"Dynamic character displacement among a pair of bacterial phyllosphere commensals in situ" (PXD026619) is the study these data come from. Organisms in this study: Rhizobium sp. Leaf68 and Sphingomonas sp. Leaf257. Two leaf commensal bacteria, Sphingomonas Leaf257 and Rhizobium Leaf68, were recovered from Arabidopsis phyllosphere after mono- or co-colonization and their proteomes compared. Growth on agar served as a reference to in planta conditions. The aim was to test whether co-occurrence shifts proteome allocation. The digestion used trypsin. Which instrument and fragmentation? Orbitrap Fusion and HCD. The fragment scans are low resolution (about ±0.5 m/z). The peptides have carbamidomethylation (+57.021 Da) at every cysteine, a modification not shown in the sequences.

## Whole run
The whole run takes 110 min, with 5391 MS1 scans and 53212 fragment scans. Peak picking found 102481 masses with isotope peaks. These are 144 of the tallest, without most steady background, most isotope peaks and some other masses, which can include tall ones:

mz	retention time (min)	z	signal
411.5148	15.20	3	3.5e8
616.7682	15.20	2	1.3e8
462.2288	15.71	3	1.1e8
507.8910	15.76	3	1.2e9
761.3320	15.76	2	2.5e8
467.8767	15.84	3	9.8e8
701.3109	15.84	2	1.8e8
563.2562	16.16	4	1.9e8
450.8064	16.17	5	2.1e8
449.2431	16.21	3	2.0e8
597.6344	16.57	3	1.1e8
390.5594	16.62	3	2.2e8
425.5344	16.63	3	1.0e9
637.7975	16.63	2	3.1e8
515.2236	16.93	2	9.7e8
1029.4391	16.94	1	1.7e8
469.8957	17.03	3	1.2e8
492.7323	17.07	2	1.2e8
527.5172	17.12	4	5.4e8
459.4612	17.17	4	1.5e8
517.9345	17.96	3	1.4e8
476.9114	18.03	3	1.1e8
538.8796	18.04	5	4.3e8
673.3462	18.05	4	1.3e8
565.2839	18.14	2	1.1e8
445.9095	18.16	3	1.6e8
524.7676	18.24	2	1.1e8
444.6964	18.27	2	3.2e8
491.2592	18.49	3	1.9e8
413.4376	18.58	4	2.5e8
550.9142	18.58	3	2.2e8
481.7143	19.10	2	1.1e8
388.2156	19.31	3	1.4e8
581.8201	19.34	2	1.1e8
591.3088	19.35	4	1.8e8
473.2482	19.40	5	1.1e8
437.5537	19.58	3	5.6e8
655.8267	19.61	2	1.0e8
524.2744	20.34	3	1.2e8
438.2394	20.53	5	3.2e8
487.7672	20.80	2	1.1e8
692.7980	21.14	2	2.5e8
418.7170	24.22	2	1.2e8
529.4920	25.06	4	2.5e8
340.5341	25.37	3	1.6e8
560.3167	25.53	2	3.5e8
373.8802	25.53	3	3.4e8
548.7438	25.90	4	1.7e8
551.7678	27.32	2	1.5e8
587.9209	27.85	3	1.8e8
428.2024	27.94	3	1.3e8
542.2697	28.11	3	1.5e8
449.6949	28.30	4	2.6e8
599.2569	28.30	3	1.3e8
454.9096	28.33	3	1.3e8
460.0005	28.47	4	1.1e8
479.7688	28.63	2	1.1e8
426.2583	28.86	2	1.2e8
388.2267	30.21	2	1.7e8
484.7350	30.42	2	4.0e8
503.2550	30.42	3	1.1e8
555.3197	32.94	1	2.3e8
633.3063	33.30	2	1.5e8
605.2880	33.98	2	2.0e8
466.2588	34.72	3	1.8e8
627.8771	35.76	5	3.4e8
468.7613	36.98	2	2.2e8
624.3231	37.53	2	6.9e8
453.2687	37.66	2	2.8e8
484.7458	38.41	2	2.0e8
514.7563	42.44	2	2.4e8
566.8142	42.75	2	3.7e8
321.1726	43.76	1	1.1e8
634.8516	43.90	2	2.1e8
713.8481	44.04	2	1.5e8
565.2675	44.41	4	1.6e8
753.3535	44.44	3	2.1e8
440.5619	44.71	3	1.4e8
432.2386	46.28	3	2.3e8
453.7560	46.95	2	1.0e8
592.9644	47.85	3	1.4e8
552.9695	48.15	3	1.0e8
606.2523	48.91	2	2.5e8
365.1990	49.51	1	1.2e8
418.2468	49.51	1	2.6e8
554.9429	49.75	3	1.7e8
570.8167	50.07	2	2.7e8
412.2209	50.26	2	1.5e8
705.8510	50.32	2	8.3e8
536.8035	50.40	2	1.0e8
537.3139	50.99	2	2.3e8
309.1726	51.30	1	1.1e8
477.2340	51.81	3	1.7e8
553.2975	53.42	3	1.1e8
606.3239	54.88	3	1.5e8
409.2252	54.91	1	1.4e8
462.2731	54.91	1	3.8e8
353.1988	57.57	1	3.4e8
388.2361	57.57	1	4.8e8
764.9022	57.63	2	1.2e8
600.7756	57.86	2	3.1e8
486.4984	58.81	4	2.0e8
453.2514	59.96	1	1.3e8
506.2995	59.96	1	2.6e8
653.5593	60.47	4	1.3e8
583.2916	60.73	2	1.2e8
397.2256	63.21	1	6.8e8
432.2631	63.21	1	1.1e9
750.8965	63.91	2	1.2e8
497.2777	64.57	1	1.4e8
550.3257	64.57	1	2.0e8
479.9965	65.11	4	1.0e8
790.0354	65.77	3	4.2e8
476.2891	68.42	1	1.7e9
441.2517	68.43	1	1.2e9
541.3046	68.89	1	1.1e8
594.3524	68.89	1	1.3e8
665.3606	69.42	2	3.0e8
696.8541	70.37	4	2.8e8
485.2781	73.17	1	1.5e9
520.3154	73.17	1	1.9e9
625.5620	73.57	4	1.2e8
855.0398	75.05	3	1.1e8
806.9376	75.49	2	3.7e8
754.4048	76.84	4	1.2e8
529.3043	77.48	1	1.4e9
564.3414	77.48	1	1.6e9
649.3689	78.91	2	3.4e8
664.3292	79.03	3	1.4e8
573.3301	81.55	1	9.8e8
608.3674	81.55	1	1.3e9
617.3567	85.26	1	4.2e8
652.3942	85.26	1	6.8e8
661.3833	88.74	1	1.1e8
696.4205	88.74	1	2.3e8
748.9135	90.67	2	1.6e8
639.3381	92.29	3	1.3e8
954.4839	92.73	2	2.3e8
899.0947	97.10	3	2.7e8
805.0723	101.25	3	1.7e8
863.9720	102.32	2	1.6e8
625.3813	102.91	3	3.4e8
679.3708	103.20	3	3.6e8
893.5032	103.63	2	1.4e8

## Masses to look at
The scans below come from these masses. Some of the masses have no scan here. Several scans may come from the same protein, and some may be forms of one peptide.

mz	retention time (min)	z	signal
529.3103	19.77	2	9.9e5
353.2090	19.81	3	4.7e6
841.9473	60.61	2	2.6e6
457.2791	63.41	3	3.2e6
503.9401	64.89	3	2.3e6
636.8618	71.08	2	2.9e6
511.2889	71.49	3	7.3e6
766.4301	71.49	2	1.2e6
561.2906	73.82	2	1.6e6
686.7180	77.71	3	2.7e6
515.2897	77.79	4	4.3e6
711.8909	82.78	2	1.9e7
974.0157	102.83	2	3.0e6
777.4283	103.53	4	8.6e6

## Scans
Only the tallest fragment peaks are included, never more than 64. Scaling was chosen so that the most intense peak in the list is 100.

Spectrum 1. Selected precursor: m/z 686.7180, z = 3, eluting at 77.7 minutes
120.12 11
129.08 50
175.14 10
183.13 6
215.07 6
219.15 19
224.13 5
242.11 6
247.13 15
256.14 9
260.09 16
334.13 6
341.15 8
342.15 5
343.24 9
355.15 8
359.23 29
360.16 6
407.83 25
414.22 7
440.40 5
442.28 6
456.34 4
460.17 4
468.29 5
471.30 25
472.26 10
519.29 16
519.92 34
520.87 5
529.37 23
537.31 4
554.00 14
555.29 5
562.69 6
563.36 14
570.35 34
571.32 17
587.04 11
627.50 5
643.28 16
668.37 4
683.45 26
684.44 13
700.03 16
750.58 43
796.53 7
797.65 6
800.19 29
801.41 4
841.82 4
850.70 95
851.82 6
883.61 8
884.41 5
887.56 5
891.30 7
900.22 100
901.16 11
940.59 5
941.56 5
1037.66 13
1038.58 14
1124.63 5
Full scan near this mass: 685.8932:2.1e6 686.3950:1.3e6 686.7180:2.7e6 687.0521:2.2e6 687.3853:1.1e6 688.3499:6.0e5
Proposed sequence: MKVTVTILDQDLRADALR
Certainty: confident, 99%
Peak annotations: y16(2+) (900.22) | y15(2+) or b15(2+) (850.70) | y13(2+) (750.58) | y3 or b3 (359.23) | y14(2+) (800.19) | y6-H2O (683.45) | y7(2+) (407.83) | y9(2+) (529.37) | y12(2+) (700.03) | b2 (260.09) | y6-H2O 13C (684.44) | y10(2+) (587.04) | y1 (175.14) | b3-H2O or y3-H2O (341.15) | y7-H2O (796.53) | b2-H2O (242.11) | b4-H2O (442.28) | b4 (460.17)

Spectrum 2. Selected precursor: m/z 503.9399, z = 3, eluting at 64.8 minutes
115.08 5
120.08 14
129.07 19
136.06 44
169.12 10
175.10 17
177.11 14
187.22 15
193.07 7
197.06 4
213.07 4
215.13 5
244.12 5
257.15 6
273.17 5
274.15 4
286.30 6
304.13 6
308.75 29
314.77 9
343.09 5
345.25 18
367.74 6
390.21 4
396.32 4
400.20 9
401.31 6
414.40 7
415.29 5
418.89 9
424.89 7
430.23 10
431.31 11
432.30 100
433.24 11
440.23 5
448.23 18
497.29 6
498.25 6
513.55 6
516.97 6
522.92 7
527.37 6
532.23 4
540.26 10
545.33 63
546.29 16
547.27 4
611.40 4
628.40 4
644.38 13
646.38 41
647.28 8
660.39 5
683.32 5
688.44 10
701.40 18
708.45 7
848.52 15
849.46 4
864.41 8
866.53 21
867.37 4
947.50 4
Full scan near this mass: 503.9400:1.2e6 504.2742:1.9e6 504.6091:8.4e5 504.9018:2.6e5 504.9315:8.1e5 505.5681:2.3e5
Proposed sequence: GFKDPVGYTLSAVR
Certainty: confident, 99%
Peak annotations: y4 (432.30) | y5 or b5 (545.33) | Imm-Y (136.06) | y6 (646.38) | y8 (866.53) | y3 (345.25) | b4 (448.23) | b7 (701.40) | y1 (175.10) | y8-H2O (848.52) | a2 (177.11) | Imm-F (120.08) | b6 (644.38) | b4-NH3 (431.31) | y4 13C (433.24) | b10(2+) (540.26) | b4-H2O (430.23) | y6 13C (647.28) | b8 (864.41) | y2-NH3 (257.15) | y8 13C (867.37) | y6-H2O (628.40)

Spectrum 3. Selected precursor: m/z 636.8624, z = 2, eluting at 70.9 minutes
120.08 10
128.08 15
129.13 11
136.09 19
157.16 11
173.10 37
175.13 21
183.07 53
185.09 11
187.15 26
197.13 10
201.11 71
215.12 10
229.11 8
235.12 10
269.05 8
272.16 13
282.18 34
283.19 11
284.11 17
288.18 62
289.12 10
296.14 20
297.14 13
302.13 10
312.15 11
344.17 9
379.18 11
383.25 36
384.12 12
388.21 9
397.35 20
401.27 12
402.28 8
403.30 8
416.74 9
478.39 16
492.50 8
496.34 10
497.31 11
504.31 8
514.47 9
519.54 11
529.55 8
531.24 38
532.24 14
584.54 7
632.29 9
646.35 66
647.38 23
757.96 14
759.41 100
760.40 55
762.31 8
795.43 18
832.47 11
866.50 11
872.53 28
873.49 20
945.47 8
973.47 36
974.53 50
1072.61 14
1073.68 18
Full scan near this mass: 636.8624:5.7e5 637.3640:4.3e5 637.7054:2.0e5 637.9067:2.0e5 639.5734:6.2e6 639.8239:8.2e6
Proposed sequence: VTVTILDQDLR
Certainty: confident, 99%
Peak annotations: y6 (759.41) | b2 (201.11) | y5 (646.35) | y2 (288.18) | y6 13C (760.40) | b2-H2O (183.07) | y4 (531.24) | a2 (173.10) | b4-H2O (383.25) | y8 (973.47) | b3-H2O (282.18) | y7 (872.53) | y5 13C (647.38) | y1 (175.13) | y4 13C (532.24) | y9 (1072.61) | a3 (272.16) | b4 (401.27) | b4-H2O 13C (384.12) | y1-H2O (157.16) | b5-H2O (496.34) | b5 (514.47) | y3 (403.30)

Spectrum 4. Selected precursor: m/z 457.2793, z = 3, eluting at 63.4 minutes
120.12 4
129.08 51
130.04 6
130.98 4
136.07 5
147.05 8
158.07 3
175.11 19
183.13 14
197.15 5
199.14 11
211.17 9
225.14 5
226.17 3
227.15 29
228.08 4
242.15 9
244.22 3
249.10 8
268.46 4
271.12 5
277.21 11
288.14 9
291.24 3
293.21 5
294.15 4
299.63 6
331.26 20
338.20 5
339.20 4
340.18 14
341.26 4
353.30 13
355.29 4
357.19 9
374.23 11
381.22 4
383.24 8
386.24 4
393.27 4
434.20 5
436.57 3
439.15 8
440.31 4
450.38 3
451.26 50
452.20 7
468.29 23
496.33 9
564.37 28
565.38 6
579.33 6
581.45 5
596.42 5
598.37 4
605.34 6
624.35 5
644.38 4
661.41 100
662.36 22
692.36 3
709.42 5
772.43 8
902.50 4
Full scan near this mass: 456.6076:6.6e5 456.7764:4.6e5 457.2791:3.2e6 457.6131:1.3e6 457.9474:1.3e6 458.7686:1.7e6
Proposed sequence: LKPELQPLYIR
Certainty: possible, 50%
Other contenders: LKPELQPLYLR [possible, 50%]
Peak annotations, assuming the first: y5 (661.41) | y3 (451.26) | y4 (564.37) | b4 (468.29) | y5 13C (662.36) | y5(2+) (331.26) | y1 (175.11) | b2 (242.15) | y2 (288.14) | y3 13C (452.20) | y4 13C (565.38) | y3-NH3 (434.20) | Imm-Y (136.07) | y2-NH3 (271.12) | b5 (581.45) | b2-NH3 (225.14) | b6 (709.42) | b10(2+) (598.37) | y5-NH3 (644.38) | y7 (902.50) | b6(2+) (355.29) | b5(2+) (291.24) | y1-NH3 (158.07)

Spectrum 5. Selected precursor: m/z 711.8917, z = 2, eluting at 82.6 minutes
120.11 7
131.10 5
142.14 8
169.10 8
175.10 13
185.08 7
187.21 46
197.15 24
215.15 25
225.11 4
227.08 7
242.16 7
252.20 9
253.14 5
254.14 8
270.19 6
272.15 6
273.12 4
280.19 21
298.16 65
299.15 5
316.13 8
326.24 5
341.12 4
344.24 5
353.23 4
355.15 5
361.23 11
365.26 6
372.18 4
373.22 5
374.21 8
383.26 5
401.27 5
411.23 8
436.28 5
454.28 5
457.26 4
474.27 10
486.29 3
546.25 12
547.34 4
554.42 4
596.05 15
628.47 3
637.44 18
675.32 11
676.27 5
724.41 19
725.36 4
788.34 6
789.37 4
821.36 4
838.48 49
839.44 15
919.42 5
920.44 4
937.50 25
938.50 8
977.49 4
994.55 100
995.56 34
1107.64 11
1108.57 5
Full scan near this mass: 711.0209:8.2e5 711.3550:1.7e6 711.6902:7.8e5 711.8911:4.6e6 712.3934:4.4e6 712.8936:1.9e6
Proposed sequence: ITTIGVNSYLWR
Certainty: confident, 99%
Peak annotations: y8 (994.55) | b3-H2O (298.16) | y6 (838.48) | a2 (187.21) | y8 13C (995.56) | y7 (937.50) | b2 (215.15) | b2-H2O (197.15) | y5 (724.41) | y4 (637.44) | y6 13C (839.44) | y10-H2O(2+) (596.05) | y1 (175.10) | y2 (361.23) | y9 (1107.64) | y3 (474.27) | y7 13C (938.50) | b3 (316.13) | y7-H2O (919.42) | y2-NH3 (344.24) | y9 13C (1108.57) | a4 (401.27) | y9(2+) (554.42) | y8-NH3 (977.49) | y6-NH3 (821.36) | y5 13C (725.36) | y3-NH3 (457.26) | b5 (486.29)

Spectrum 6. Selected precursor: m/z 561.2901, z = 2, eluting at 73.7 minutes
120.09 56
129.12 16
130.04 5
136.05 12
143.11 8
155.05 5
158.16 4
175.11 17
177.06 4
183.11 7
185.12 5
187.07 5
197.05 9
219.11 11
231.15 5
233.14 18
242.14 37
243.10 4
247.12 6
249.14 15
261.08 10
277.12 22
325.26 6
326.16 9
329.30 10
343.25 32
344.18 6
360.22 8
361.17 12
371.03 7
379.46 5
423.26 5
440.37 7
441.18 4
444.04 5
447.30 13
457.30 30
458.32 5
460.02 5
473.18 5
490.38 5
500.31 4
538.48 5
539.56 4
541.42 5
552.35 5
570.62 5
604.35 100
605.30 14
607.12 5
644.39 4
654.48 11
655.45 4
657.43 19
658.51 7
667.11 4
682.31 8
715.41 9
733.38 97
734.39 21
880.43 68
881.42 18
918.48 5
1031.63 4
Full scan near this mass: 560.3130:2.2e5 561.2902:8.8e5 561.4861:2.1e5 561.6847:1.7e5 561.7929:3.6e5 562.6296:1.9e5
Proposed sequence: AGLFEFNPAR
Certainty: confident, 99%
Peak annotations: y5 (604.35) | y6 (733.38) | y7 (880.43) | Imm-F (120.09) | b3 (242.14) | y3 (343.25) | y4 (457.30) | y6 13C (734.39) | y7 13C (881.42) | y1 (175.11) | b2 (129.12) | y5 13C (605.30) | a4 (361.17) | y3-NH3 (326.16) | y6-H2O (715.41) | y3-H2O (325.26) | precursor-H2O(2+) (552.35) | y4 13C (458.32) | a5 (490.38) | y1-NH3 (158.16) | b5-H2O (500.31)

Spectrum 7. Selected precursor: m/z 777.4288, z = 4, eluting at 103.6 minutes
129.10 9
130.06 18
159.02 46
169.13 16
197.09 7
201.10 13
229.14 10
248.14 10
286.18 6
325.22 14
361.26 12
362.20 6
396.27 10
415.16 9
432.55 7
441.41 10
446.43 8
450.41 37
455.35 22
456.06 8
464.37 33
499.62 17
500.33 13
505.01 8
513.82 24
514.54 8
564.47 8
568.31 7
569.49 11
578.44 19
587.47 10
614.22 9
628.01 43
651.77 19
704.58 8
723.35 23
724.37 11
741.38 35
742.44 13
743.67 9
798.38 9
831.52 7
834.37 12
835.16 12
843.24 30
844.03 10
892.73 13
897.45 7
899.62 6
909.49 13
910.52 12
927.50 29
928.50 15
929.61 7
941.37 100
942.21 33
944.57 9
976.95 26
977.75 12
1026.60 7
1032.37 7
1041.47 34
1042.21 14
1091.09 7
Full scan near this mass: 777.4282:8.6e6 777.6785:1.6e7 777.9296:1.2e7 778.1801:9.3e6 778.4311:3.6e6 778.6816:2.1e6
Proposed sequence: EVNRGGQWVEAPVQAATIQKLEDIILTK
Certainty: confident, 99%
Peak annotations: y17(2+) (941.37) | Imm-W (159.02) | y17(3+) (628.01) | b7 (741.38) | y19(2+) (1041.47) | b8(2+) (464.37) | y15(2+) (843.24) | b8 (927.50) | y18(2+) (976.95) | b9(2+) or y14-H2O(3+) (513.82) | b7-H2O (723.35) | b10(2+) (578.44) | y18(3+) (651.77) | y1-NH3 (130.06) | b8 13C (928.50) | b3-H2O (325.22) | b8-H2O (909.49) | b7 13C (742.44) | y16(2+) (892.73) | a2 (201.10) | y3 (361.26) | y5-H2O or b10-H2O(2+) (569.49) | b7-H2O 13C (724.37) | y5 (587.47) | b2 (229.14) | y2 (248.14) | y8 (944.57) | y1-H2O (129.10) | b17(2+) (897.45) | y19-H2O(2+) (1032.37) | y20(2+) (1091.09) | y7 (831.52) | b9 (1026.60) | a8 (899.62)

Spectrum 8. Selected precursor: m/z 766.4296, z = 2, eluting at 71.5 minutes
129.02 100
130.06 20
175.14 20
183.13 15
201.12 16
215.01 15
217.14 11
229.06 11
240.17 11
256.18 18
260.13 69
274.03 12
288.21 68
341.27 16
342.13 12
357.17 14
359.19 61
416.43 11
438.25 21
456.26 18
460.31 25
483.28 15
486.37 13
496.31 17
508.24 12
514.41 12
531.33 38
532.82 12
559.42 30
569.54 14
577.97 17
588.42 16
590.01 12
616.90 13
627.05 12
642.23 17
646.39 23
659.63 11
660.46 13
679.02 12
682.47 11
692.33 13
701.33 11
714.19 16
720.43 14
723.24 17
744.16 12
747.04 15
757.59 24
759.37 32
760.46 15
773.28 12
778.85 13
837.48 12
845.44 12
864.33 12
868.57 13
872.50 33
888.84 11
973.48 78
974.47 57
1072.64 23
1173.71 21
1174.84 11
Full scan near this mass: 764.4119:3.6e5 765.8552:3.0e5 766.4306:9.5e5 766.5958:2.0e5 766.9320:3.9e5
Against scan 3, this peptide measures about 259.13 Da heavier. Recurring here: scan 3's y1, y2, y4, y5, y6, y7, y8 and y9. Moved by the same mass: scan 3's b2 to 460.31 (b4 here), b4 to 660.46 (b6 here).
Proposed sequence: MKVTVTILDQDLR
Certainty: confident, 99%
Peak annotations: y8 (973.48) | b2 (260.13) | y2 (288.21) | b3 (359.19) | y8 13C (974.47) | y4 (531.33) | y7 (872.50) | y6 (759.37) | b5 (559.42) | b4 (460.31) | precursor-H2O(2+) (757.59) | y9 (1072.64) | y5 (646.39) | y10 (1173.71) | y1 (175.14) | b3-H2O (341.27) | y6 13C (760.46) | b8-H2O (868.57) | b6 (660.46) | y10 13C (1174.84)

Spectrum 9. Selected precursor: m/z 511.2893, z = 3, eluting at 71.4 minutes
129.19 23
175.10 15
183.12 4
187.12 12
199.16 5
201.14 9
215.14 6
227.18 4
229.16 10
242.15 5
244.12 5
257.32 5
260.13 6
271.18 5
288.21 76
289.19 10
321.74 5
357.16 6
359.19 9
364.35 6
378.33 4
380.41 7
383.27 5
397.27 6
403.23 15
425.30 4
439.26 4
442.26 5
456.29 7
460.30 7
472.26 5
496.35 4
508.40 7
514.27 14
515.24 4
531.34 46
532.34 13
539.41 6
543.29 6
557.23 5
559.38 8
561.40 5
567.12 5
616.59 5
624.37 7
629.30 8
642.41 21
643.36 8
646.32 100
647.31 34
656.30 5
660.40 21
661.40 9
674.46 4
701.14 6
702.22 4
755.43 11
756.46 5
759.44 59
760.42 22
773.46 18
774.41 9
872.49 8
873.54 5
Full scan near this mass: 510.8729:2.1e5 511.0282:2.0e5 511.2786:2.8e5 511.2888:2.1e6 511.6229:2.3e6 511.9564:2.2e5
The same neutral mass as scan 8, in a different charge state and at about the same time. Shared peaks include scan 8's b5, b6, y1, y2, y4, y5, y6 and y7.
Proposed sequence: MKVTVTILDQDLR
Certainty: confident, 98%
Peak annotations: y5 (646.32) | y2 (288.21) | y6 (759.44) | y4 (531.34) | y5 13C (647.31) | y6 13C (760.42) | b6 (660.40) | b6-H2O (642.41) | b7 (773.46) | y1 (175.10) | y3 (403.23) | y4-NH3 (514.27) | y4 13C (532.34) | b7-H2O (755.43) | b6 13C (661.40) | b3 (359.19) | b7 13C (774.41) | y7 (872.49) | b6-H2O 13C (643.36) | y5-NH3 (629.30) | b5 (559.38) | y6(2+) (380.41) | b4 (460.30) | b2 (260.13) | y12(2+) (701.14) | b4-H2O (442.26) | b2-H2O (242.15) | y7 13C (873.54) | y4-NH3 13C (515.24)

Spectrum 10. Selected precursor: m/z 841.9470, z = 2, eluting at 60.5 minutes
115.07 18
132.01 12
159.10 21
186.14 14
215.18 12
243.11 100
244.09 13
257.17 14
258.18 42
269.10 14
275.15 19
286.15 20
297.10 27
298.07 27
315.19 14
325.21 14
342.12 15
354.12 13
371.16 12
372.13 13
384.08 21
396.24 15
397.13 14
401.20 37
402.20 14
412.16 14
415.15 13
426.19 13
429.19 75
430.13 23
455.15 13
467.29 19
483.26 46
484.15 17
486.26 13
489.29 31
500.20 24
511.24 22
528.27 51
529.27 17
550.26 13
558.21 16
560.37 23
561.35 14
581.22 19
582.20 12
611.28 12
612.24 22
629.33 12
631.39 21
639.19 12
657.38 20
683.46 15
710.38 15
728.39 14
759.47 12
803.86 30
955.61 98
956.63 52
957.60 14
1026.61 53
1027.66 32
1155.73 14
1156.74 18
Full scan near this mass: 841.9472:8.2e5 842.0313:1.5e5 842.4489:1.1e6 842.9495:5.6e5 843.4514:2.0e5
Proposed sequence: GGQWVEAPVQAATIQK
Certainty: confident, 99%
Peak annotations: b3 (243.11) | y9 (955.61) | b4 (429.19) | y10 (1026.61) | y9 13C (956.63) | b5 (528.27) | y2-NH3 (258.18) | a4 (401.20) | y10 13C (1027.66) | y4 (489.29) | a5 (500.20) | b4 13C (430.13) | y5 (560.37) | b5-NH3 (511.24) | Imm-W (159.10) | y6 (631.39) | b6 (657.38) | y2 (275.15) | b2 (115.07) | b5 13C (529.27) | b7-H2O (710.38) | y11 (1155.73) | b4-NH3 (412.16) | b7 (728.39) | y2-H2O (257.17) | a3 (215.18) | a6 (629.33) | y7 (759.47)

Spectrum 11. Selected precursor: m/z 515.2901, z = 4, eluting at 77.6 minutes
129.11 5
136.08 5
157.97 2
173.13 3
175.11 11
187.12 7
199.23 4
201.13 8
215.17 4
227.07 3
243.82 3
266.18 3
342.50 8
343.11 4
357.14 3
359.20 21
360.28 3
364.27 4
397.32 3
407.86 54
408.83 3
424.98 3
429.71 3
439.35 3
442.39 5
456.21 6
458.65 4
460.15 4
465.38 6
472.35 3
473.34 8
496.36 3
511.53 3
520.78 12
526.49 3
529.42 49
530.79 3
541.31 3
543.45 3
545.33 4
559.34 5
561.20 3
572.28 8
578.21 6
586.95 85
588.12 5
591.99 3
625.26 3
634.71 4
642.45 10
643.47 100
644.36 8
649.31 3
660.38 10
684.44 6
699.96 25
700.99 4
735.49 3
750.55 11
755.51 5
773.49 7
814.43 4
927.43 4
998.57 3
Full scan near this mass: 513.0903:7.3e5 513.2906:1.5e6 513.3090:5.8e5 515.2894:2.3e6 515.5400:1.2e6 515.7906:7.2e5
The same neutral mass as scan 1, at another charge and at about the same time. Recurring here: scan 1's y1, y7(2+), y9(2+), y10(2+), y12(2+) and y13(2+).
Proposed sequence: MKVTVTILDQDLRADALR
Certainty: confident, 99%
Peak annotations: y11(2+) (643.47) | y10(2+) (586.95) | y7(2+) (407.86) | y9(2+) (529.42) | y12(2+) (699.96) | y3 or b3 (359.20) | y9-NH3(2+) or y9-H2O(2+) (520.78) | y13(2+) (750.55) | y1 (175.11) | b6 (660.38) | b6-H2O (642.45) | b7 (773.49) | y4-H2O (456.21) | b5 (559.34) | y7 (814.43) | y5 (545.33) | b5-H2O (541.31)

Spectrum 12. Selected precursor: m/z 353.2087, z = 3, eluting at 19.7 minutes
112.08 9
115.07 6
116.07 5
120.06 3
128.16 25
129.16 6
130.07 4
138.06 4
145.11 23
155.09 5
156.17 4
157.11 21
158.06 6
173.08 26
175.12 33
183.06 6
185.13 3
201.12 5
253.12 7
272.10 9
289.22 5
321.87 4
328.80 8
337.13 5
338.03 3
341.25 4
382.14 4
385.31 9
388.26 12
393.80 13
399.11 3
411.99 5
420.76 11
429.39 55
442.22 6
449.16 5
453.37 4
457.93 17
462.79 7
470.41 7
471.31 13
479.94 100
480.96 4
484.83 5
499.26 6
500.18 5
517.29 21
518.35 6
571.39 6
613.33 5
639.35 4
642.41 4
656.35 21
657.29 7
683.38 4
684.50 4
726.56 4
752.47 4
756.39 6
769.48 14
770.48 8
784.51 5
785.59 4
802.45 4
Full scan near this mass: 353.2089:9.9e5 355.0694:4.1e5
Proposed sequence: VTALREVNR
Certainty: confident, 99%
Peak annotations: y8(2+) (479.94) | y7(2+) (429.39) | y1 (175.12) | a2 (173.08) | y2(2+) (145.11) | y1-H2O (157.11) | y5-NH3 (656.35) | y4 (517.29) | b7 (769.48) | y6(2+) (393.80) | y3 (388.26) | b3 or y2-NH3 (272.10) | b4 or b7(2+) (385.31) | b7 13C (770.48) | y5-NH3 13C (657.29) | y4 13C (518.35) | y2 (289.22) | b2 (201.12)

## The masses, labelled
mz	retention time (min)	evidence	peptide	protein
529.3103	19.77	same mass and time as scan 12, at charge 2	VTALREVNR	DUF3576 domain-containing protein (A0A7Y7QUS3)
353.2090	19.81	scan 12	VTALREVNR	DUF3576 domain-containing protein (A0A7Y7QUS3)
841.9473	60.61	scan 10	GGQWVEAPVQAATIQK	DUF3576 domain-containing protein (A0A7Y7QUS3)
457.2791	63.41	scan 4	LKPELQPLYIR (I or L uncertain)	DUF1800 domain-containing protein (A0A147I327)
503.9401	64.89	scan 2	GFKDPVGYTLSAVR	DUF1800 domain-containing protein (A0A147I327)
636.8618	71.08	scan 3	VTVTILDQDLR	DUF3576 domain-containing protein (A0A7Y7QUS3)
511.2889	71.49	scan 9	MKVTVTILDQDLR	DUF3576 domain-containing protein (A0A7Y7QUS3)
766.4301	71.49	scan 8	MKVTVTILDQDLR	DUF3576 domain-containing protein (A0A7Y7QUS3)
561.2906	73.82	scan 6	AGLFEFNPAR	DUF1800 domain-containing protein (A0A147I327)
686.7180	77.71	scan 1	MKVTVTILDQDLRADALR	DUF3576 domain-containing protein (A0A7Y7QUS3)
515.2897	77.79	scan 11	MKVTVTILDQDLRADALR	DUF3576 domain-containing protein (A0A7Y7QUS3)
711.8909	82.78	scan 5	ITTIGVNSYLWR	DUF3576 domain-containing protein (A0A7Y7QUS3)
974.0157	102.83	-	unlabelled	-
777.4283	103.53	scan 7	EVNRGGQWVEAPVQAATIQKLEDIILTK	DUF3576 domain-containing protein (A0A7Y7QUS3)

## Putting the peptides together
- Scans 1, 3, 5, 7, 8, 9, 10, 11 and 12: 7 peptides of DUF3576 domain-containing protein (HKX05_11625, A0A7Y7QUS3, Sphingomonas sanguinis). These scans cover residues 36-47 and 83-133 of its 145 residues.
- Scans 2, 4 and 6: 3 peptides of DUF1800 domain-containing protein (NS319_04390, A0A147I327, Sphingomonas sanguinis). These scans cover residues 253-273 and 363-376 of its 503 residues.